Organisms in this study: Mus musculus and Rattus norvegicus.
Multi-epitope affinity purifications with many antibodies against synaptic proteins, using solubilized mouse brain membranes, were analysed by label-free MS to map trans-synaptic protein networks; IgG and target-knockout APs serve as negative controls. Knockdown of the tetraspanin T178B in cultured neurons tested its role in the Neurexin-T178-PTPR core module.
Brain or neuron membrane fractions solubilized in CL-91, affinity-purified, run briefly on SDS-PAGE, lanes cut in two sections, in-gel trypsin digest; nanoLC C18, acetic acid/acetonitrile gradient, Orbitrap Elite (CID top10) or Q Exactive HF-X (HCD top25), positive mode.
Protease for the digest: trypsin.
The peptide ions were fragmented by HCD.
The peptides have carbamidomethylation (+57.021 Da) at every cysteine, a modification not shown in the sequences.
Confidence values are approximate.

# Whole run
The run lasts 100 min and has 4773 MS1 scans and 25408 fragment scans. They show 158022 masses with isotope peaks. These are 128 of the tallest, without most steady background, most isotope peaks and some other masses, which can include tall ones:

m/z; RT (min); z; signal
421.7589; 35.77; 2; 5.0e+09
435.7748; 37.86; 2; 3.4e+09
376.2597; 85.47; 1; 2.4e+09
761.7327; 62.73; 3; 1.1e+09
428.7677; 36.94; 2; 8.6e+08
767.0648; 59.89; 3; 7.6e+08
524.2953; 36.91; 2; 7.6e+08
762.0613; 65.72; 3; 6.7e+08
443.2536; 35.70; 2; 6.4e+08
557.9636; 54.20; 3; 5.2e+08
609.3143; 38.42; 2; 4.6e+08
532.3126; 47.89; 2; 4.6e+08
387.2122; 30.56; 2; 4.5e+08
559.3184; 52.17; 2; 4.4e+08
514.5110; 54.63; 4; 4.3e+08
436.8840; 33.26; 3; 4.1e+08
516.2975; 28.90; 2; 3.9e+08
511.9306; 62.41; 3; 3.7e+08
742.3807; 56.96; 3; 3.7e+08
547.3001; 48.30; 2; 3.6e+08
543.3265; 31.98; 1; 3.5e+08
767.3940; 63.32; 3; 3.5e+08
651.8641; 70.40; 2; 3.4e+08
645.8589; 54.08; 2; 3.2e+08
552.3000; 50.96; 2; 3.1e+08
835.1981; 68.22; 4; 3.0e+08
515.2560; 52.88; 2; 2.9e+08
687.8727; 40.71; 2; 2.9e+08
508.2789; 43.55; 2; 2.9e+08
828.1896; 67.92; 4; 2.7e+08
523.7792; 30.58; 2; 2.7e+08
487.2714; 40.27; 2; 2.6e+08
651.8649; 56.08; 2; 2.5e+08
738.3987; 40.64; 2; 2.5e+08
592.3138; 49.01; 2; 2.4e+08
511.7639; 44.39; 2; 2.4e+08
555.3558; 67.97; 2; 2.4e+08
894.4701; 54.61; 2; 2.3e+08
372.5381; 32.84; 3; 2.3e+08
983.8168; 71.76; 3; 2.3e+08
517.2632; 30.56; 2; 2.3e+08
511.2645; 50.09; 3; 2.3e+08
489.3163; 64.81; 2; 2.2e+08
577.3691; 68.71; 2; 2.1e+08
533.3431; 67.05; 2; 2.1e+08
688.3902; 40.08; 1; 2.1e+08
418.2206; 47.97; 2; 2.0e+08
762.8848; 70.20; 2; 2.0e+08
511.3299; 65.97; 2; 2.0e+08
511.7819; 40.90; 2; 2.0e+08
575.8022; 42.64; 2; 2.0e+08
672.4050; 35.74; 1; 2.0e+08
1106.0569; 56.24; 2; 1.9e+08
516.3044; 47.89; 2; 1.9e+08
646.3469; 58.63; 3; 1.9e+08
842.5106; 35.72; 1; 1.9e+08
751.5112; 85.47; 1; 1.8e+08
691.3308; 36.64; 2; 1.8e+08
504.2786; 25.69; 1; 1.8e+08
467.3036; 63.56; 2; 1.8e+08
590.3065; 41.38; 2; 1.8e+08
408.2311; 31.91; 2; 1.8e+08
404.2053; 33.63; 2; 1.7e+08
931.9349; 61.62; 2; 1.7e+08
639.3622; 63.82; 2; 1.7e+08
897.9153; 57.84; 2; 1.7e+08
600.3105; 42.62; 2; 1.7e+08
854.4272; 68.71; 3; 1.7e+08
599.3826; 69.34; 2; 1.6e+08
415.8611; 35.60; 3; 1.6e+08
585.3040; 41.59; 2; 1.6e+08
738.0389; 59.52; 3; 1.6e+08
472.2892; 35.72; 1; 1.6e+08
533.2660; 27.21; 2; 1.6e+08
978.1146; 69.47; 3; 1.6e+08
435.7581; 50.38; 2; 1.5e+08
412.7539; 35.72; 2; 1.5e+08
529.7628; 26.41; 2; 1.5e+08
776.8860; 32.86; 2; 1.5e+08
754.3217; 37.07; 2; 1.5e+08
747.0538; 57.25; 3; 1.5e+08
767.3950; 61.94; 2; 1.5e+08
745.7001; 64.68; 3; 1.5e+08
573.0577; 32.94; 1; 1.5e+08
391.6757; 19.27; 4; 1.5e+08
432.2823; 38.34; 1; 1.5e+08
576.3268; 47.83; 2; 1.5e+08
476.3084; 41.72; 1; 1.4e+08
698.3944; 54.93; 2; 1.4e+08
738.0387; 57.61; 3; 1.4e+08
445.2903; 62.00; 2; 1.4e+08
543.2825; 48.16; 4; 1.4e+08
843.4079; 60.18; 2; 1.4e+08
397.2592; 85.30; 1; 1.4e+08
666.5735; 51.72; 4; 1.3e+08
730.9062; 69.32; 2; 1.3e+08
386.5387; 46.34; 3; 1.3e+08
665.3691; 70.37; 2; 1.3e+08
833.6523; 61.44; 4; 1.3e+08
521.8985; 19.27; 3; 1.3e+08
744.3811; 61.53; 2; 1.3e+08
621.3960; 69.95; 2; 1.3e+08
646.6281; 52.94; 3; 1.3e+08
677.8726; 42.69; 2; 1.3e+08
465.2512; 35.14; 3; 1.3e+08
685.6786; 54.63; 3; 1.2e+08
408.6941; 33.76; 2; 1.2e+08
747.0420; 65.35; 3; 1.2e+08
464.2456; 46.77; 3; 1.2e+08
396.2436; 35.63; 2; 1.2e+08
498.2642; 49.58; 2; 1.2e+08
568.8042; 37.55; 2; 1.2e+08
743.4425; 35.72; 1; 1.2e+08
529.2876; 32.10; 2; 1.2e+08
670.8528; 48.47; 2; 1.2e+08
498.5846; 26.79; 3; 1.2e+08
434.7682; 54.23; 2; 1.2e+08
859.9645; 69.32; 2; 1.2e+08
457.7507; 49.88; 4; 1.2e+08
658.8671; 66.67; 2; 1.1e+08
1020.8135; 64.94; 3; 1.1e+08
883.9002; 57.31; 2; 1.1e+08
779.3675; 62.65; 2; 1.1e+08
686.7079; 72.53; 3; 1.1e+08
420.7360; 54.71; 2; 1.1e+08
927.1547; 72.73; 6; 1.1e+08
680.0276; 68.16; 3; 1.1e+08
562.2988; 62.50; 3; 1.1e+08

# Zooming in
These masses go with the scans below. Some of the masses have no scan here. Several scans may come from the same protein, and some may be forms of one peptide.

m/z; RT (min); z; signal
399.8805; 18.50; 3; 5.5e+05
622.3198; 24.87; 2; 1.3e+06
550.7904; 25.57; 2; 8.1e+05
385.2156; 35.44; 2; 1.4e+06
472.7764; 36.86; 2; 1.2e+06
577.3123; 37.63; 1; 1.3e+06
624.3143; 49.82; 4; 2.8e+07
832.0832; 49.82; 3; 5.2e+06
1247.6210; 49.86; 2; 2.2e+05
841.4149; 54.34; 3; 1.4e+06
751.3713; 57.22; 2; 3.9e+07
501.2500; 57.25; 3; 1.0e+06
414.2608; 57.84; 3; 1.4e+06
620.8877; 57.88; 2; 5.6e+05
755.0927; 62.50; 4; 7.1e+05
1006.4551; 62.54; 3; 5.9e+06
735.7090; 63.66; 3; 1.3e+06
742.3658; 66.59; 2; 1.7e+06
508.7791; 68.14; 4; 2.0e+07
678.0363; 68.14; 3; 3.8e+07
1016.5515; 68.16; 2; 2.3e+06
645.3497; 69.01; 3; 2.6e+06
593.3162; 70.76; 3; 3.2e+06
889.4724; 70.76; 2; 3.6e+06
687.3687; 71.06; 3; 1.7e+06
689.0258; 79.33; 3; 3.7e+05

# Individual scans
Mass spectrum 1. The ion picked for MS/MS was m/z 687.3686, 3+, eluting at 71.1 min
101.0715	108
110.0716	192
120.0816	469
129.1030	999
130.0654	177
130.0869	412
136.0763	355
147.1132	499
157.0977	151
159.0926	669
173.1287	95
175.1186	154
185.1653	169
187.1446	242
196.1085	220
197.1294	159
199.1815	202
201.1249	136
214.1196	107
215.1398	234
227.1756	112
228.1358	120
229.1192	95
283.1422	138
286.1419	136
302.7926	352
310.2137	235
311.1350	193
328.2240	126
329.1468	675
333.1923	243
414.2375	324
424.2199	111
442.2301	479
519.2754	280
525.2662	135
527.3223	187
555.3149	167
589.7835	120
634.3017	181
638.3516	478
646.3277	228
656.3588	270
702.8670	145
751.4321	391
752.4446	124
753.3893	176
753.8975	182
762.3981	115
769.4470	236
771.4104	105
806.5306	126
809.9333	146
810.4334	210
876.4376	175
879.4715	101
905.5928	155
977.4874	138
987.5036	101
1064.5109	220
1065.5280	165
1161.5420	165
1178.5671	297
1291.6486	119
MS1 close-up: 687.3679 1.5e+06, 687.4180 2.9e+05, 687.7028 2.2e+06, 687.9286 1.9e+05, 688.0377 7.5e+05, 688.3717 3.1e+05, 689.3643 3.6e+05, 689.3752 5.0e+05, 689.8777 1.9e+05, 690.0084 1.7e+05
Top hit: (fo)-KGDILTLLNSTNKDWWK
P(correct): 90%
Annotation: 129.1030 a1+, 329.1468 b3+, 159.0926 Imm-W, 147.1132 y1+, 442.2301 b4+, 638.3516 b6-H2O+, 130.0869 y1-NH3+, 751.4321 b7-H2O+, 414.2375 a4+, 1178.5671 y9+, 519.2754 y3+, 656.3588 b6+, 333.1923 y2+, 187.1446 internal LT-CO, 769.4470 b7+, 310.2137 internal ILT-H2O, 215.1398 internal LT, 646.3277 y10++, 196.1085 b2-H2O+, 1064.5109 y8+, 810.4334 y13++ M+1, 199.1815 internal IL-CO, 311.1350 b3-H2O+, 527.3223 a5+, 753.8975 y12++ M+1, 634.3017 y4+, 753.3893 y12++, 876.4376 y6+, 555.3149 b5+, 1161.5420 y9-NH3+, 197.1294 internal LT-H2O, 157.0977 b1+, 809.9333 y13++, 702.8670 y11++, 977.4874 y7+, 201.1249 internal DI-CO, 286.1419 internal GDI, 328.2240 internal ILT, 228.1358 internal LN, 589.7835 y9++, 1291.6486 y10+, 762.3981 y5+, 227.1756 internal IL, 424.2199 b4-H2O+, 214.1196 b2+, 771.4104 b14++, 229.1192 internal DI

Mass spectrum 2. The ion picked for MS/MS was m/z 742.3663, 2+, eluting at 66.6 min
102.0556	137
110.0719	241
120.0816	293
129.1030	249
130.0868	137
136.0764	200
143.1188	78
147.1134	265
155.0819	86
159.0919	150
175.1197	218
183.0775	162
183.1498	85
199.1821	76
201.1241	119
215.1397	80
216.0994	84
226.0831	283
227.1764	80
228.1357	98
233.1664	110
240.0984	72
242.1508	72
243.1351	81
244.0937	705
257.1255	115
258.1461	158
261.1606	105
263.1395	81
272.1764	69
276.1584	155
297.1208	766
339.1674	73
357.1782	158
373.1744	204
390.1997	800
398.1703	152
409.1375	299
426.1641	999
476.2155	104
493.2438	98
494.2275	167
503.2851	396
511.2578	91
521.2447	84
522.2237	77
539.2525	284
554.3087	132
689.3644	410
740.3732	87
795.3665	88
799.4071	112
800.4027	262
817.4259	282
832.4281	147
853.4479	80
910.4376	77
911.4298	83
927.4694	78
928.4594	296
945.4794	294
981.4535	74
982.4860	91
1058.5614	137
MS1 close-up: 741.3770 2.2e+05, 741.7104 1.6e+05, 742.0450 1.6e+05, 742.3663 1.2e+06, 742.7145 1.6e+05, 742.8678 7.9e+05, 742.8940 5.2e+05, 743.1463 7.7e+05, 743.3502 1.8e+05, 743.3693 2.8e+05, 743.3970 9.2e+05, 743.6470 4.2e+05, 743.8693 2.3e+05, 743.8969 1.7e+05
Top hit: (pyro)-EANELQQWINEK
P(correct): 75%
Annotation: 426.1641 b4+, 390.1997 y3+, 297.1208 b3+, 244.0937 internal NE, 689.3644 y5+, 503.2851 y4+, 409.1375 b4-NH3+, 928.4594 y7-NH3+, 945.4794 y7+, 539.2525 b5+, 226.0831 internal NE-H2O, 817.4259 y6+, 147.1134 y1+, 800.4027 y6-NH3+, 129.1030 y1-H2O+, 373.1744 y3-NH3+, 183.0775 b2+, 258.1461 y2-H2O+, 357.1782 internal NEL, 276.1584 y2+, 398.1703 a4+, 159.0919 Imm-W, 102.0556 Imm-E, 130.0868 y1-NH3+, 1058.5614 y8+, 257.1255 internal QQ, 799.4071 y6-H2O+, 228.1357 internal IN, 795.3665 b7+, 155.0819 a2+, 216.0994 internal NE-CO, 243.1351 internal EL, 215.1397 internal EL-CO, 927.4694 y7-H2O+, 522.2237 b5-NH3+, 981.4535 b8+, 339.1674 internal NEL-H2O, 242.1508 internal LQ

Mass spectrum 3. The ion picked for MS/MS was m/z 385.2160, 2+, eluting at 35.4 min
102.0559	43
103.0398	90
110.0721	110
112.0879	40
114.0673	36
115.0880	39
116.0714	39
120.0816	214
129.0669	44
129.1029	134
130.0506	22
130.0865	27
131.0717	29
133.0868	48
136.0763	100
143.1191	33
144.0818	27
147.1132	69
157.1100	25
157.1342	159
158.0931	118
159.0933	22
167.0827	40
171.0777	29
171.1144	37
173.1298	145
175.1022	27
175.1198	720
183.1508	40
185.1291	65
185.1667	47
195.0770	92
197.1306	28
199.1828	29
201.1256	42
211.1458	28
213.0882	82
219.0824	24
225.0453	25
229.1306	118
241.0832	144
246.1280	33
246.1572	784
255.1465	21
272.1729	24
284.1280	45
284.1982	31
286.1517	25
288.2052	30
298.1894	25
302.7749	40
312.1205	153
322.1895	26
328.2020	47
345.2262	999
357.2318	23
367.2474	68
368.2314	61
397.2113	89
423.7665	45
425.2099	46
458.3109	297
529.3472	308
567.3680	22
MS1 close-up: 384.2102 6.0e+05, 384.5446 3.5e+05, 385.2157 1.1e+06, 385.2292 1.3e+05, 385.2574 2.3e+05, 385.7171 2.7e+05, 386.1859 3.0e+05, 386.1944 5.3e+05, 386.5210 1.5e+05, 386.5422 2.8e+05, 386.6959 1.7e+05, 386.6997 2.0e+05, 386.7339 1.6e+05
Top hit: Q(-nh3)EALVAR
P(correct): 65%
Annotation: 345.2262 y3+, 246.1572 y2+, 175.1198 y1+, 529.3472 y5+, 458.3109 y4+, 157.1342 internal AL-CO, 312.1205 b3+, 241.0832 b2+, 158.0931 y1-NH3+, 229.1306 y2-NH3+, 397.2113 a4+, 213.0882 a2+, 185.1291 internal AL, 328.2020 y3-NH3+, 425.2099 b4+, 284.1280 a3+, 102.0559 Imm-E, 112.0879 Imm-R-NH3, 171.1144 internal VA, 143.1191 internal VA-CO, 284.1982 internal ALV, 157.1100 y1-H2O+

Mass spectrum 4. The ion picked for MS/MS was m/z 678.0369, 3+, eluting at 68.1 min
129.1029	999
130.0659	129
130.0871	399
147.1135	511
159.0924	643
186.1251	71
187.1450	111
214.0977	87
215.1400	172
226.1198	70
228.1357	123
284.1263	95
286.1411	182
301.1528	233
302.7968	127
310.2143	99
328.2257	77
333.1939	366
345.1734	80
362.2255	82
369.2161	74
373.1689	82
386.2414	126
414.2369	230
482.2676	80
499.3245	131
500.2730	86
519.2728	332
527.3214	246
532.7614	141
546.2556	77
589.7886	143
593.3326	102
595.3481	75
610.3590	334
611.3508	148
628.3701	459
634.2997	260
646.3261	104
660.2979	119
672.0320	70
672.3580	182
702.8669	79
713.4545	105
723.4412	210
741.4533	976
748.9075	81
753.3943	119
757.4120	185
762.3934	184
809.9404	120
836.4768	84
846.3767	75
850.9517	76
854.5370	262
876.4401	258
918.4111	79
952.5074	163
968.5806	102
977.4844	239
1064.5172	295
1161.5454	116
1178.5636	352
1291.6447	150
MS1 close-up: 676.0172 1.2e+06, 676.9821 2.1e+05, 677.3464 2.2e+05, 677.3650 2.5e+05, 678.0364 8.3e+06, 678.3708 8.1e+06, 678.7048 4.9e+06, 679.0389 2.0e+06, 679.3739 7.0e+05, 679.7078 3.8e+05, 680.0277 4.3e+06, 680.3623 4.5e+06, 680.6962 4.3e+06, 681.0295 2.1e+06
Relative to scan 1, this peptide measures about 28.00 Da lighter. The peaks in common include that scan's y8+, y9+, y9++, y10+, y10++, y11++, y12++ and y13++. Moved by the same mass: scan 1's b2+ to 186.1251, b3+ to 301.1528, b4+ to 414.2369, b5+ to 527.3214, b6+ to 628.3701.
Top hit: KGDILTLLNSTNKDWWK
P(correct): 99%
Annotation: 129.1029 y1-H2O+, 741.4533 b7+, 159.0924 Imm-W, 147.1135 y1+, 628.3701 b6+, 130.0871 y1-NH3+, 333.1939 y2+, 1178.5636 y9+, 610.3590 b6-H2O+, 519.2728 y3+, 1064.5172 y8+, 854.5370 b8+, 634.2997 y4+, 876.4401 y6+, 527.3214 b5+, 977.4844 y7+, 301.1528 b3+, 414.2369 b4+, 723.4412 b7-H2O+, 757.4120 b14++, 762.3934 y5+, 286.1411 internal GDI, 672.3580 p-NH3+++, 215.1400 internal LT, 952.5074 y16++, 1291.6447 y10+, 611.3508 b6-NH3+, 589.7886 y9++, 532.7614 y8++, 499.3245 a5+, 386.2414 a4+, 228.1357 internal LN, 809.9404 y13++, 753.3943 y12++, 1161.5454 y9-NH3+, 187.1450 internal LT-CO, 713.4545 a7+, 646.3261 y10++, 968.5806 b9+, 310.2143 internal ILT-H2O, 284.1263 b3-NH3+, 373.1689 internal WW, 362.2255 b7-H2O++, 748.9075 b14-NH3++, 345.1734 internal WW-CO, 702.8669 y11++, 328.2257 internal ILT, 186.1251 b2+, 672.0320 p-H2O+++

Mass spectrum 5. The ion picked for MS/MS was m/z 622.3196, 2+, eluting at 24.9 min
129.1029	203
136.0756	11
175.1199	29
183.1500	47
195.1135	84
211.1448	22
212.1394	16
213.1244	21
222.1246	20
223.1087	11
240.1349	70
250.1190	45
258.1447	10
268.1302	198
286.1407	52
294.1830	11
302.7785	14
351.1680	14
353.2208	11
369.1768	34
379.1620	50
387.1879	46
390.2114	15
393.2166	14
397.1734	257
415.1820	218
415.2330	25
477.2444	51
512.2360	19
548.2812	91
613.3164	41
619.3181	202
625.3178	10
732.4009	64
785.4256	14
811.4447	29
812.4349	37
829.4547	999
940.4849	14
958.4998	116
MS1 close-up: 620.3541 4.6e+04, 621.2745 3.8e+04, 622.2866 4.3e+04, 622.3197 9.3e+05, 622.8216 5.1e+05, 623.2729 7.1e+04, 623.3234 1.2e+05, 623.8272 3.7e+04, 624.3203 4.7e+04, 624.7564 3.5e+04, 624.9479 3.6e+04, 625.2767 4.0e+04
Top hit: (fo)-EKEPIAASTNR
P(correct): 70%
Could also be: EK(fo)EPIAASTNR (confidence 15%)
Annotation for the first candidate: 829.4547 y8+, 397.1734 b3-H2O+, 415.1820 b3+, 619.3181 y6+, 268.1302 b2-H2O+, 958.4998 y9+, 548.2812 y5+, 732.4009 y7+, 286.1407 b2+, 477.2444 y4+, 183.1500 internal PI-CO, 387.1879 a3+, 613.3164 p-H2O++, 812.4349 y8-NH3+, 811.4447 y8-H2O+, 175.1199 y1+, 415.2330 y8++, 211.1448 internal PI, 512.2360 b4+, 390.2114 y3+, 940.4849 y9-H2O+, 353.2208 internal PIAA, 258.1447 a2+, 625.3178 b5+

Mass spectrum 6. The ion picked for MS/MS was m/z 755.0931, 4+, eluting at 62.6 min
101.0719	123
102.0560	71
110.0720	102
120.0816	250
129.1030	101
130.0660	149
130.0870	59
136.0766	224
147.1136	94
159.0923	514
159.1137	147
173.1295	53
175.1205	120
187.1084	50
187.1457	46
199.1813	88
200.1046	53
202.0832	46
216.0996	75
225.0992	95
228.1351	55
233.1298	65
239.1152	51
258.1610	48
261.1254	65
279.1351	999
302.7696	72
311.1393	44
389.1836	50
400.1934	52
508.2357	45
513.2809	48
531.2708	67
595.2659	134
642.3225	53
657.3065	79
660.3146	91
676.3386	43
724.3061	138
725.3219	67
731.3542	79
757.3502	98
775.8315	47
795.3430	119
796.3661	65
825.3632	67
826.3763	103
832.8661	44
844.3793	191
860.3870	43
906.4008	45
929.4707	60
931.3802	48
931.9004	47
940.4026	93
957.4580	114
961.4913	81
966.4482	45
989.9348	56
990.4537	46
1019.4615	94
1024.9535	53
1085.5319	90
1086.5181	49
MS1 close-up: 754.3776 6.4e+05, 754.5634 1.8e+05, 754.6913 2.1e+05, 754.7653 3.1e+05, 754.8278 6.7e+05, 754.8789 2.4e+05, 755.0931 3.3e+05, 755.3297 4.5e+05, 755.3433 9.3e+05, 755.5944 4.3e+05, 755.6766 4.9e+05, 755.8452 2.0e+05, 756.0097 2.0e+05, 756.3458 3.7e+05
Top hit: RQDLEDSLQAQQYFADANEAESWM(ox)R
P(correct): 99%
Annotation: 159.0923 Imm-W, 120.0816 Imm-F, 136.0766 Imm-Y, 844.3793 b7+, 724.3061 y5+, 595.2659 y4+, 101.0719 Imm-Q, 175.1205 y1+, 795.3430 y6+, 957.4580 b8+, 826.3763 b7-H2O+, 757.3502 b6+, 660.3146 y5-CH4SO+, 1085.5319 b9+, 102.0560 Imm-E, 531.2708 y4-CH4SO+, 929.4707 a8+, 642.3225 b5+, 400.1934 b3+, 931.3802 y15++, 513.2809 b4+, 990.4537 b17++, 508.2357 y3+, 860.3870 y7-CH4SO+

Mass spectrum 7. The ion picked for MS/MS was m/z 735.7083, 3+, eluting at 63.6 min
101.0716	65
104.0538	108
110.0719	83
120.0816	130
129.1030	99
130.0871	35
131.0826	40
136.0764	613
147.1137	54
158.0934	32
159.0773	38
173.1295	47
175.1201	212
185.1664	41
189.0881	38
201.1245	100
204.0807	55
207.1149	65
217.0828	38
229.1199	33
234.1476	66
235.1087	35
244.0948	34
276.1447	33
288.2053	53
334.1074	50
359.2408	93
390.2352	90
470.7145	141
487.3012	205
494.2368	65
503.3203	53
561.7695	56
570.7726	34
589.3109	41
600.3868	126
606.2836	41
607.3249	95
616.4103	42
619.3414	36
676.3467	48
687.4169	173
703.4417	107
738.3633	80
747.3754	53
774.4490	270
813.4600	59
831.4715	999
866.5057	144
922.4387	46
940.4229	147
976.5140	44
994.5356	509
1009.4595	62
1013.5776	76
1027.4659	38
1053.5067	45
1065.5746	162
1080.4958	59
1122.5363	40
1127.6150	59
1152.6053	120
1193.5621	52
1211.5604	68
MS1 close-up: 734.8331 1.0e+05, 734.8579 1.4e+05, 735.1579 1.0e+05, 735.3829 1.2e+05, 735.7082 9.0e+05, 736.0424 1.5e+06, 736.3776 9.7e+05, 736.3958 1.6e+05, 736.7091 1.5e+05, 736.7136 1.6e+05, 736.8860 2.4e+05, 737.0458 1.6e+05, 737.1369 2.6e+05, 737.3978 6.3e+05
Top hit: (fo)-KHEALMSDLSAYGSSIQALR
P(correct): 75%
Could also be: K(fo)HEALMSDLSAYGSSIQALR (confidence 10%)
Annotation for the first candidate: 831.4715 y8+, 136.0764 Imm-Y, 994.5356 y9+, 774.4490 y7+, 175.1201 y1+, 487.3012 y4+, 687.4169 y6+, 1065.5746 y10+, 940.4229 b8+, 470.7145 b8++, 600.3868 y5+, 1152.6053 y11+, 104.0538 Imm-M, 201.1245 internal LS, 129.1030 a1+, 607.3249 b5+, 359.2408 y3+, 110.0719 Imm-H, 738.3633 b6+, 207.1149 internal AY-CO, 101.0716 Imm-Q, 494.2368 b4+, 813.4600 y8-H2O+, 561.7695 b10-H2O++, 288.2053 y2+, 1193.5621 b11-H2O+, 334.1074 internal MSD, 173.1295 internal LS-CO, 1053.5067 b9+, 589.3109 b5-H2O+, 131.0826 internal SA-CO, 1122.5363 b10-H2O+, 159.0773 internal SA, 235.1087 internal AY, 570.7726 b10++, 229.1199 internal DL, 276.1447 b2-H2O+, 158.0934 y1-NH3+

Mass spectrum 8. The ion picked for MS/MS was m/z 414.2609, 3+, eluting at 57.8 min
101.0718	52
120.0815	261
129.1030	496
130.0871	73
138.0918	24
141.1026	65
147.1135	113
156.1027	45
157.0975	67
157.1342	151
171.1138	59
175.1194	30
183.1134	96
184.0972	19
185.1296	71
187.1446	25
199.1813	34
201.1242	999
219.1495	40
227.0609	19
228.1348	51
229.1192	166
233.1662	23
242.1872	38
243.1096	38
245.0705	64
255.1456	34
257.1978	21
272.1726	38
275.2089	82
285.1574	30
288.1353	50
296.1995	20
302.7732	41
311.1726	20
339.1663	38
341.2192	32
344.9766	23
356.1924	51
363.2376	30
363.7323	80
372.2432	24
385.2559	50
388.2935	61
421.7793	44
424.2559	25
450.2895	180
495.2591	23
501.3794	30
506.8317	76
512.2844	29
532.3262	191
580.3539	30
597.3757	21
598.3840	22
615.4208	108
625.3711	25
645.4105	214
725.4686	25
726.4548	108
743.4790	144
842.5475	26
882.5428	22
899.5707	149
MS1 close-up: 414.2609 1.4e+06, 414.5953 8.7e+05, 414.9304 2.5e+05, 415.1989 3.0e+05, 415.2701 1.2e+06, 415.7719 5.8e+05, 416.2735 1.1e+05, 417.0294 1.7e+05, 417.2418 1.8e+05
Top hit: DLIGVQNLLKK
P(correct): 99%
Annotation: 201.1242 a2+, 129.1030 y1-H2O+, 450.2895 y8++, 229.1192 b2+, 899.5707 y8+, 743.4790 y6+, 147.1135 y1+, 726.4548 y6-NH3+, 615.4208 y5+, 275.2089 y2+, 363.7323 y6-NH3++, 506.8317 y9++, 130.0871 y1-NH3+, 157.0975 internal GV, 388.2935 y3+, 171.1138 internal IG, 101.0718 Imm-Q, 356.1924 internal QNL, 228.1348 internal VQ, 421.7793 y7++, 243.1096 internal QN, 242.1872 internal LK, 341.2192 internal NLL, 501.3794 y4+, 285.1574 internal GVQ, 842.5475 y7+, 372.2432 y6++, 882.5428 y8-NH3+, 257.1978 y2-H2O+

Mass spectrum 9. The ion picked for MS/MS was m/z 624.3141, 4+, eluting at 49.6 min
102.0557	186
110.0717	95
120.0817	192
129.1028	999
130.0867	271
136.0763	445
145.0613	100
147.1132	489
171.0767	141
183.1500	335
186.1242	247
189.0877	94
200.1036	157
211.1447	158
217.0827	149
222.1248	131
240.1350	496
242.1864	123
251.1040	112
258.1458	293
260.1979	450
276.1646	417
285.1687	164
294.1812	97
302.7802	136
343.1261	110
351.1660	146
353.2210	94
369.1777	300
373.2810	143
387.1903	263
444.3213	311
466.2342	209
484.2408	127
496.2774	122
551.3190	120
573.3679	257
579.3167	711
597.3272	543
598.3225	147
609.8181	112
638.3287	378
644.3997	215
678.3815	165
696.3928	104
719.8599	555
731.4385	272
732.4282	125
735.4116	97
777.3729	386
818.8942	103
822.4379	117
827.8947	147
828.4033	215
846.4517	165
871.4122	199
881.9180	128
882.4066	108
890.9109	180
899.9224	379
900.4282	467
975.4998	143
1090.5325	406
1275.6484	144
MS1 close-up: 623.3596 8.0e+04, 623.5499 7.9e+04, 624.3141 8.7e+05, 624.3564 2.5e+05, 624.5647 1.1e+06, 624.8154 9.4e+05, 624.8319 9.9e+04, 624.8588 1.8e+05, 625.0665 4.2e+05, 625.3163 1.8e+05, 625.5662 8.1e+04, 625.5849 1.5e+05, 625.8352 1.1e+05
Top hit: EKEPIVGSTDYGKDEDSAEALLK
P(correct): 99%
Annotation: 129.1028 y1-H2O+, 579.3167 b5-H2O+, 719.8599 y13++, 597.3272 b5+, 240.1350 b2-H2O+, 147.1132 y1+, 900.4282 y17++ M+1, 260.1979 y2+, 136.0763 Imm-Y, 1090.5325 y10+, 777.3729 y14++, 899.9224 y17++, 638.3287 y12++, 183.1500 internal PI-CO, 444.3213 y4+, 369.1777 b3-H2O+, 258.1458 b2+, 731.4385 y7+, 130.0867 y1-NH3+, 387.1903 b3+, 573.3679 y5+, 186.1242 internal GK, 644.3997 y6+, 828.4033 y15++ M+1, 466.2342 b4-H2O+, 871.4122 y16++, 102.0557 a1+, 890.9109 y17-H2O++, 678.3815 b6-H2O+, 846.4517 y8+, 211.1447 internal PI, 217.0827 internal TD, 827.8947 y15++, 1275.6484 y12+, 373.2810 y3+, 975.4998 y9+, 171.0767 internal ST-H2O, 484.2408 b4+, 242.1864 y2-H2O+, 822.4379 b8-H2O+, 609.8181 y11++, 882.4066 b16++, 696.3928 b6+, 818.8942 y15-H2O++, 145.0613 internal GS, 735.4116 b7-H2O+, 189.0877 internal ST

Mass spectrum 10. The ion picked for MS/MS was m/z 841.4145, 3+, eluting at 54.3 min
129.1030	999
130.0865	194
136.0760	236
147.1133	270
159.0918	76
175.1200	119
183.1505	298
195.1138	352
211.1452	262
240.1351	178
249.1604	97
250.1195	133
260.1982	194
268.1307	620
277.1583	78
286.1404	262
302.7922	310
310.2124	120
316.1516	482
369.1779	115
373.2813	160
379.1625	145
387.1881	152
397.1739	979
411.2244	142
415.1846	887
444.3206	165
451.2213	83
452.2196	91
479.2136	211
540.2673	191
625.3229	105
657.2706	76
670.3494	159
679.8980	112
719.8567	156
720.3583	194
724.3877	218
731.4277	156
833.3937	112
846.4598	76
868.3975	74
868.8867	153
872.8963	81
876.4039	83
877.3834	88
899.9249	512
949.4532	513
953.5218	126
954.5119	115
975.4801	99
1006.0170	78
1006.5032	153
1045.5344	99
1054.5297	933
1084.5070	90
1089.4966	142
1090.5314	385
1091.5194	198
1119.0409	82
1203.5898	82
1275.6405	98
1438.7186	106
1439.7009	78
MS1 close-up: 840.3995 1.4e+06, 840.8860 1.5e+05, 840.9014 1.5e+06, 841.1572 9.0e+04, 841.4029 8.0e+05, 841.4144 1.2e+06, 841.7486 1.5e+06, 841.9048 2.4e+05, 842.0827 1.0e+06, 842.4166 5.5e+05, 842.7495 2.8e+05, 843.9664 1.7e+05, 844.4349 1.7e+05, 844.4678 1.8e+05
Relative to scan 9, the neutral mass is about 27.99 Da heavier. Shared peaks include scan 9's y3+, y4+, y7+, y8+, y10+, y12+, y13++ and y17++. Shifted by that mass: that scan's b2+ to 286.1404, b3+ to 415.1846, b5+ to 625.3229, b6+ to 724.3877.
Top hit: (fo)-EKEPIVGSTDYGKDEDSAEALLK
P(correct): 80%
Could also be: EK(fo)EPIVGSTDYGKDEDSAEALLK (confidence 5%)
Annotation for the first candidate: 129.1030 y1-H2O+, 397.1739 b3-H2O+, 1054.5297 y20++, 415.1846 b3+, 268.1307 b2-H2O+, 949.4532 y18++, 899.9249 y17++, 1090.5314 y10+, 183.1505 internal PI-CO, 147.1133 y1+, 211.1452 internal PI, 286.1404 b2+, 136.0760 Imm-Y, 724.3877 b6+, 720.3583 y13++ M+1, 260.1982 y2+, 130.0865 y1-NH3+, 444.3206 y4+, 373.2813 y3+, 731.4277 y7+, 719.8567 y13++, 387.1881 a3+, 310.2124 internal PIV, 1438.7186 y13+, 625.3229 b5+, 1045.5344 y20-H2O++, 1275.6405 y12+, 1084.5070 b10+, 1119.0409 y21++, 1006.0170 y19++, 846.4598 y8+

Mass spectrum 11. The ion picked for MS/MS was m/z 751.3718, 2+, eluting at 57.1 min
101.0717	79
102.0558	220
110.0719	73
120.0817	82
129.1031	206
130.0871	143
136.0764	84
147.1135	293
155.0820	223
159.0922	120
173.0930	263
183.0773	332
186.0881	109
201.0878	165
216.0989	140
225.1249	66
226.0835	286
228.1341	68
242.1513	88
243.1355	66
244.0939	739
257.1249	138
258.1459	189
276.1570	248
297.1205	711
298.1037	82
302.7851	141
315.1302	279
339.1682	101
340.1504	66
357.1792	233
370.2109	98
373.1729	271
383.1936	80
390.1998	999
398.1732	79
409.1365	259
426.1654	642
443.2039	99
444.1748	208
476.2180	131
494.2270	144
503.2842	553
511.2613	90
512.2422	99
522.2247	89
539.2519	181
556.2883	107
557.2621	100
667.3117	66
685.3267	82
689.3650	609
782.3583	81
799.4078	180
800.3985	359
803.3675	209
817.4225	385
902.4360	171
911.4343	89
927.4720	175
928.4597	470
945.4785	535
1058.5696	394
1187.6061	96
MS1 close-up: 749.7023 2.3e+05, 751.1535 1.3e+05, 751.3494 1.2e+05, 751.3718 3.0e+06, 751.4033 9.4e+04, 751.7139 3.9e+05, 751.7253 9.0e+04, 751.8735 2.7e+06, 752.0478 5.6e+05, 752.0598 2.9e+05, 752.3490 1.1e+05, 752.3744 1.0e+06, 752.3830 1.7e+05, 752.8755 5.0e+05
Top hit: EANELQQWINEK
P(correct): 99%
Annotation: 390.1998 y3+, 244.0939 internal NE, 297.1205 b3-H2O+, 426.1654 b4-H2O+, 689.3650 y5+, 503.2842 y4+, 945.4785 y7+, 928.4597 y7-NH3+, 1058.5696 y8+, 817.4225 y6+, 800.3985 y6-NH3+, 183.0773 b2-H2O+, 147.1135 y1+, 226.0835 internal NE-H2O, 315.1302 b3+, 373.1729 y3-NH3+, 173.0930 a2+, 276.1570 y2+, 357.1792 internal NEL, 102.0558 a1+, 444.1748 b4+, 129.1031 y1-H2O+, 258.1459 y2-H2O+, 539.2519 b5-H2O+, 799.4078 y6-H2O+, 927.4720 y7-H2O+, 201.0878 b2+, 130.0871 y1-NH3+, 216.0989 internal NE-CO, 257.1249 internal QQ, 159.0922 Imm-W, 186.0881 internal AN, 556.2883 internal LQQW, 339.1682 internal NEL-H2O, 557.2621 b5+, 443.2039 internal QQW, 370.2109 internal LQQ, 1187.6061 y9+, 242.1513 internal LQ, 298.1037 b3-NH3+, 101.0717 Imm-Q, 228.1341 internal IN, 667.3117 b6-H2O+, 225.1249 internal EL-H2O, 243.1355 internal EL

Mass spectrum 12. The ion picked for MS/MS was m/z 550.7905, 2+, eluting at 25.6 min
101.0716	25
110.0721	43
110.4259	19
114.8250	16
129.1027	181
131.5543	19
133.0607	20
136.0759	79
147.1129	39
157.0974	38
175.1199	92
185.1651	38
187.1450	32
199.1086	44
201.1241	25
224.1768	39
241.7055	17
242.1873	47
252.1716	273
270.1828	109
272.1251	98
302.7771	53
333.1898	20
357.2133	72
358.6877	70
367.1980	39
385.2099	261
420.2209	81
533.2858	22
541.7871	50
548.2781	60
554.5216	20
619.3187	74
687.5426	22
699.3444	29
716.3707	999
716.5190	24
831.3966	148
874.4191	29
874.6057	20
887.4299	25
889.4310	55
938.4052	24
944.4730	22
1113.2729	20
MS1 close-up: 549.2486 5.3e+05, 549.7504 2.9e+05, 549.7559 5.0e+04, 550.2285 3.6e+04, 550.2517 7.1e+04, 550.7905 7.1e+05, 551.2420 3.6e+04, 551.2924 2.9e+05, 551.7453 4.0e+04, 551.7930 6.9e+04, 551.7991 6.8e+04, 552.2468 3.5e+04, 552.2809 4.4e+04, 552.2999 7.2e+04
Top hit: (fo)-KLDPAQSASR
P(correct): 80%
Could also be: K(fo)LDPAQSASR (confidence 5%)
Annotation for the first candidate: 716.3707 y7+, 252.1716 b2-H2O+, 385.2099 b3+, 129.1027 a1+, 831.3966 y8+, 270.1828 b2+, 175.1199 y1+, 420.2209 y4+, 619.3187 y6+, 357.2133 a3+, 358.6877 y7++, 548.2781 y5+, 541.7871 p-H2O++, 242.1873 a2+, 367.1980 b3-H2O+, 157.0974 b1+, 699.3444 y7-NH3+, 101.0716 Imm-Q, 944.4730 y9+, 333.1898 y3+

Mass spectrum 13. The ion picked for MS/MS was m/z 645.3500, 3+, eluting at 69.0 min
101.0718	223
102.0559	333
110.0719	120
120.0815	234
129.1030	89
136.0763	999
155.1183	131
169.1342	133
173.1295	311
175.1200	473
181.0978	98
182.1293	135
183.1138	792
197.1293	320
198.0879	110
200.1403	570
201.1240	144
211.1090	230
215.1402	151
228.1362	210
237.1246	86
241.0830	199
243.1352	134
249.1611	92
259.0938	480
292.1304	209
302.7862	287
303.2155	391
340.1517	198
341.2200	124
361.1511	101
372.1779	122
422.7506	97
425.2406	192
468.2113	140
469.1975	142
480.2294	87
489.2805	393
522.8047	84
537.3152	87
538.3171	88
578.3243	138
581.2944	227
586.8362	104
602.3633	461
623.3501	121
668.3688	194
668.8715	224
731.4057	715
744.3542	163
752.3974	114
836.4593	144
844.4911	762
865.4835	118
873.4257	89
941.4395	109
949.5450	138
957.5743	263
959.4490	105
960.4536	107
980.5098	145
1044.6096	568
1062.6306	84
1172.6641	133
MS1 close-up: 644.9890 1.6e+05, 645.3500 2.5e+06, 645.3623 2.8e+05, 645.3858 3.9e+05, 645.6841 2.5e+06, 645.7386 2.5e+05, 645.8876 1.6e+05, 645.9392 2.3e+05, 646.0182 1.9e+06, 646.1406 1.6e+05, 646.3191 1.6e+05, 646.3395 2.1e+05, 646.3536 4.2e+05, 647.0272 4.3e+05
Top hit: QVEELYQSLLELGEKR
P(correct): 99%
Annotation: 136.0763 Imm-Y, 183.1138 internal SL-H2O, 844.4911 y7+, 731.4057 y6+, 200.1403 a2+, 1044.6096 y9+, 259.0938 internal EE, 175.1200 y1+, 602.3633 y5+, 489.2805 y4+, 303.2155 y2+, 102.0559 Imm-E, 173.1295 internal SL-CO, 957.5743 y8+, 211.1090 b2-NH3+, 581.2944 b5-H2O+, 668.8715 y11++ M+1, 101.0718 a1+, 228.1362 b2+, 292.1304 internal YQ, 241.0830 internal EE-H2O, 340.1517 b3-NH3+, 668.3688 y11++, 744.3542 b6-H2O+, 215.1402 internal EL-CO, 201.1240 internal SL, 469.1975 b4-NH3+, 468.2113 b4-H2O+, 578.3243 y10-NH3++, 243.1352 internal EL, 1172.6641 y10+, 372.1779 internal EEL, 960.4536 b8-H2O+ M+1, 959.4490 b8-H2O+, 586.8362 y10++, 422.7506 y7++, 522.8047 y9++

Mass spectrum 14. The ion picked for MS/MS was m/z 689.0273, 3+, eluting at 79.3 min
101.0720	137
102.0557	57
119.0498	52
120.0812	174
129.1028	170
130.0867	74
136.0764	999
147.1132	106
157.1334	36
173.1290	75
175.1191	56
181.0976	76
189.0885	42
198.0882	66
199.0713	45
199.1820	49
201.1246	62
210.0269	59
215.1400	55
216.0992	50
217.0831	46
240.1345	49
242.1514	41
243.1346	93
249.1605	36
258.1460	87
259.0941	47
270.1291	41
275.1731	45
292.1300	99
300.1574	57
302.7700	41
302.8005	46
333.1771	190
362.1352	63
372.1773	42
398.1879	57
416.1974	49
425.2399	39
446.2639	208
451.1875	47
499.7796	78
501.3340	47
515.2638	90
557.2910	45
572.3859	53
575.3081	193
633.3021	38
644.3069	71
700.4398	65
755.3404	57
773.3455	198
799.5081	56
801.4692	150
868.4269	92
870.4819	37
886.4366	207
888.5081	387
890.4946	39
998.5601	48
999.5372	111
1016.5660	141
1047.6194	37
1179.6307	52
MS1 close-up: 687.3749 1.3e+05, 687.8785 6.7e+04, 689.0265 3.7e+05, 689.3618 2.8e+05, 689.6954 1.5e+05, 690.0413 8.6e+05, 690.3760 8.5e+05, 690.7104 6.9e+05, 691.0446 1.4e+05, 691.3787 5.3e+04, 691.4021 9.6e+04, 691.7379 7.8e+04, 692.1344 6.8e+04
Top hit: (fo)-MKQVEELYQSLLELGEK
P(correct): 75%
Could also be: MK(fo)QVEELYQSLLELGEK (confidence 10%)
Annotation for the first candidate: 136.0764 Imm-Y, 888.5081 y8+, 446.2639 y4+, 886.4366 b7+, 773.3455 b6+, 575.3081 y5+, 333.1771 y3+, 129.1028 y1-H2O+, 801.4692 y7+, 1016.5660 y9+, 101.0720 Imm-Q, 999.5372 y9-NH3+, 147.1132 y1+, 292.1300 internal YQ, 243.1346 internal EL, 868.4269 b7-H2O+, 515.2638 b4+, 258.1460 y2-H2O+, 499.7796 y9-H2O++, 173.1290 internal SL-CO, 130.0867 y1-NH3+, 644.3069 b5+, 198.0882 internal QS-H2O, 201.1246 internal SL, 398.1879 b3-H2O+, 755.3404 b6-H2O+, 102.0557 Imm-E, 300.1574 internal ELG, 215.1400 internal EL-CO, 1179.6307 y10+, 216.0992 internal QS, 416.1974 b3+, 998.5601 y9-H2O+, 259.0941 internal EE, 557.2910 y5-H2O+, 372.1773 internal EEL, 270.1291 b2-H2O+

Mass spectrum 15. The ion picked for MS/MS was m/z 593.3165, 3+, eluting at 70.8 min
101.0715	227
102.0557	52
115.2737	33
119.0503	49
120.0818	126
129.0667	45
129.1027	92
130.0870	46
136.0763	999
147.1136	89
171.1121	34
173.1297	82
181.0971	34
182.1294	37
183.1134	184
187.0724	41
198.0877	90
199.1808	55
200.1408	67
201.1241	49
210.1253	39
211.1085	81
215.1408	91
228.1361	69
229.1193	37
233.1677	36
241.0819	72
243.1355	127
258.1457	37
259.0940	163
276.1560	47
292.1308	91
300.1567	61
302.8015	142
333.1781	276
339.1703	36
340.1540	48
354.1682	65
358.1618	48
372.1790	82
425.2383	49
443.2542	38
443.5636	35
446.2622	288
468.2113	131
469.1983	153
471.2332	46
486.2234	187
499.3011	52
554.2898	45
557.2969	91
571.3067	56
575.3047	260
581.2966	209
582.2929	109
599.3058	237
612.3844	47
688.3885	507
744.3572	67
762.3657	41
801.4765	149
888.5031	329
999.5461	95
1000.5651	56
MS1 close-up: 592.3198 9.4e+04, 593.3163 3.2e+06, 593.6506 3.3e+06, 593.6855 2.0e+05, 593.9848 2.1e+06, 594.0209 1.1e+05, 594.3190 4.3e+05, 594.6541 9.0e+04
Against scan 13, the neutral mass is about 156.10 Da lighter. Shared peaks include scan 13's b2+. Shifted by that mass: that scan's y2+ to 147.1136 (y1+ here), y4+ to 333.1781 (y3+ here), y5+ to 446.2622 (y4+ here), y6+ to 575.3047 (y5+ here), y7+ to 688.3885 (y6+ here).
Top hit: QVEELYQSLLELGEK
P(correct): 99%
Annotation: 136.0763 Imm-Y, 688.3885 y6+, 888.5031 y8+, 446.2622 y4+, 333.1781 y3+, 575.3047 y5+, 599.3058 b5+, 101.0715 a1+, 581.2966 b5-H2O+, 486.2234 b4+, 183.1134 internal SL-H2O, 259.0940 internal EE, 469.1983 b4-NH3+, 801.4765 y7+, 468.2113 b4-H2O+, 243.1355 internal EL, 999.5461 y9-NH3+, 129.1027 y1-H2O+, 215.1408 internal EL-CO, 292.1308 internal YQ, 557.2969 y5-H2O+, 147.1136 y1+, 372.1790 internal EEL, 173.1297 internal SL-CO, 211.1085 b2-NH3+, 241.0819 internal EE-H2O, 228.1361 b2+, 200.1408 a2+, 744.3572 b6-H2O+, 354.1682 internal EEL-H2O, 300.1567 internal ELG, 571.3067 a5+, 102.0557 Imm-E, 201.1241 internal SL, 358.1618 internal VEE, 340.1540 b3-NH3+, 276.1560 y2+, 130.0870 y1-NH3+, 187.0724 internal GE, 762.3657 b6+, 210.1253 b2-H2O+, 443.2542 internal SLLE, 229.1193 internal VE, 258.1457 y2-H2O+, 339.1703 b3-H2O+, 171.1121 internal LG

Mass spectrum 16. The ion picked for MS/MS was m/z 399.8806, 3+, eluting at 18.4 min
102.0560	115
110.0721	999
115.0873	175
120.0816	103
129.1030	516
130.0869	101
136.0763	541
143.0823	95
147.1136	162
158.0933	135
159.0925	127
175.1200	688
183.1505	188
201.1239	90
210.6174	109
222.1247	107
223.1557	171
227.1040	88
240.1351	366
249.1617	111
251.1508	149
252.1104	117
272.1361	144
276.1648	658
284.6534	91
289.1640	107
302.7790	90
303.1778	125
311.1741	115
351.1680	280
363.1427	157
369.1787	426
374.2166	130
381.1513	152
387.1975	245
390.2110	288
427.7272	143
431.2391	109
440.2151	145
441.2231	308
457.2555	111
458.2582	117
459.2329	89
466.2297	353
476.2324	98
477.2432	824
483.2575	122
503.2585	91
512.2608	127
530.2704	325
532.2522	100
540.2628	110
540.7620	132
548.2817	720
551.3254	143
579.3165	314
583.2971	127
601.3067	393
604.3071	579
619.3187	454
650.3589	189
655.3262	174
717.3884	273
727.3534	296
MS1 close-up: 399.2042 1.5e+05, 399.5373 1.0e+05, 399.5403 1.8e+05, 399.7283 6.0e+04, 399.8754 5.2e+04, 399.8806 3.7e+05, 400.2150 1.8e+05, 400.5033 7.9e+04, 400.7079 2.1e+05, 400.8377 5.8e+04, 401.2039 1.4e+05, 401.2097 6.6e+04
Top hit: (pyro)-EKEPIAASTNR
P(correct): 70%
Annotation: 477.2432 y4+, 548.2817 y5+, 175.1200 y1+, 619.3187 y6+, 369.1787 b3+, 601.3067 y6-H2O+, 240.1351 b2+, 466.2297 b4+, 530.2704 y5-H2O+, 579.3165 b5+, 390.2110 y3+, 351.1680 b3-H2O+, 650.3589 b6+, 115.0873 internal AA-CO, 272.1361 y2-NH3+, 551.3254 a5+, 158.0933 y1-NH3+, 512.2608 b10++, 102.0560 Imm-E, 222.1247 b2-H2O+, 289.1640 y2+, 143.0823 internal AA, 503.2585 b10-H2O++, 459.2329 y4-H2O+, 227.1040 internal EP

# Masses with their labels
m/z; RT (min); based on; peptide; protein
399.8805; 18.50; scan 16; (pyro)-EKEPIAASTNR (uncertain); Sptan1, if the peptide is right
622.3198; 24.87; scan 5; (fo)-EKEPIAASTNR (site uncertain); Sptan1
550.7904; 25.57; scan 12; (fo)-KLDPAQSASR (site uncertain); Sptan1
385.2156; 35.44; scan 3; Q(-nh3)EALVAR (uncertain); Sptan1, if the peptide is right
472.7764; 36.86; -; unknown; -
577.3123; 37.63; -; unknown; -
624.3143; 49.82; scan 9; EKEPIVGSTDYGKDEDSAEALLK; Sptan1
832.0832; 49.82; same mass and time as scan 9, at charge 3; EKEPIVGSTDYGKDEDSAEALLK; Sptan1
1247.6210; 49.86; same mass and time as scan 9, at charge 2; EKEPIVGSTDYGKDEDSAEALLK; Sptan1
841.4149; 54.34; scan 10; (fo)-EKEPIVGSTDYGKDEDSAEALLK (site uncertain); Sptan1
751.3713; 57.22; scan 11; EANELQQWINEK; Sptan1
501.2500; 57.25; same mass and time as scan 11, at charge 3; EANELQQWINEK; Sptan1
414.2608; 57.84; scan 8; DLIGVQNLLKK; Sptan1
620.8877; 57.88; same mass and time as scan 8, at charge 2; DLIGVQNLLKK; Sptan1
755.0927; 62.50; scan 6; RQDLEDSLQAQQYFADANEAESWM(ox)R; Sptan1
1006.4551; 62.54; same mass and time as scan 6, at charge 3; RQDLEDSLQAQQYFADANEAESWM(ox)R; Sptan1
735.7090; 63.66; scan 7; (fo)-KHEALMSDLSAYGSSIQALR (site uncertain); Sptan1
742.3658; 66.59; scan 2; (pyro)-EANELQQWINEK (uncertain); Sptan1, if the peptide is right
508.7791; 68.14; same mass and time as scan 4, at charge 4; KGDILTLLNSTNKDWWK; Sptan1
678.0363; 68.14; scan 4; KGDILTLLNSTNKDWWK; Sptan1
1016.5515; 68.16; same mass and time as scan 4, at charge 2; KGDILTLLNSTNKDWWK; Sptan1
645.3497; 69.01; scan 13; QVEELYQSLLELGEKR; Sptan1
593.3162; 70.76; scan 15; QVEELYQSLLELGEK; Sptan1
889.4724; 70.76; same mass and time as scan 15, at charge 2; QVEELYQSLLELGEK; Sptan1
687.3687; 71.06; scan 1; (fo)-KGDILTLLNSTNKDWWK; Sptan1
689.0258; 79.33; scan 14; (fo)-MKQVEELYQSLLELGEK (site uncertain); Sptan1

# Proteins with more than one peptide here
- Scans 1, 4, 5, 6, 7, 8, 9, 10, 11, 12, 13, 14 and 15: 11 peptides of Spectrin alpha chain, non-erythrocytic 1 (Sptan1, P16086, Rattus norvegicus). These scans cover residues 802-812, 815-825, 883-950, 990-1006, 1023-1032, 1066-1083 and 1099-1110 of its 2472 residues. Scans 2, 3 and 16 may belong here too.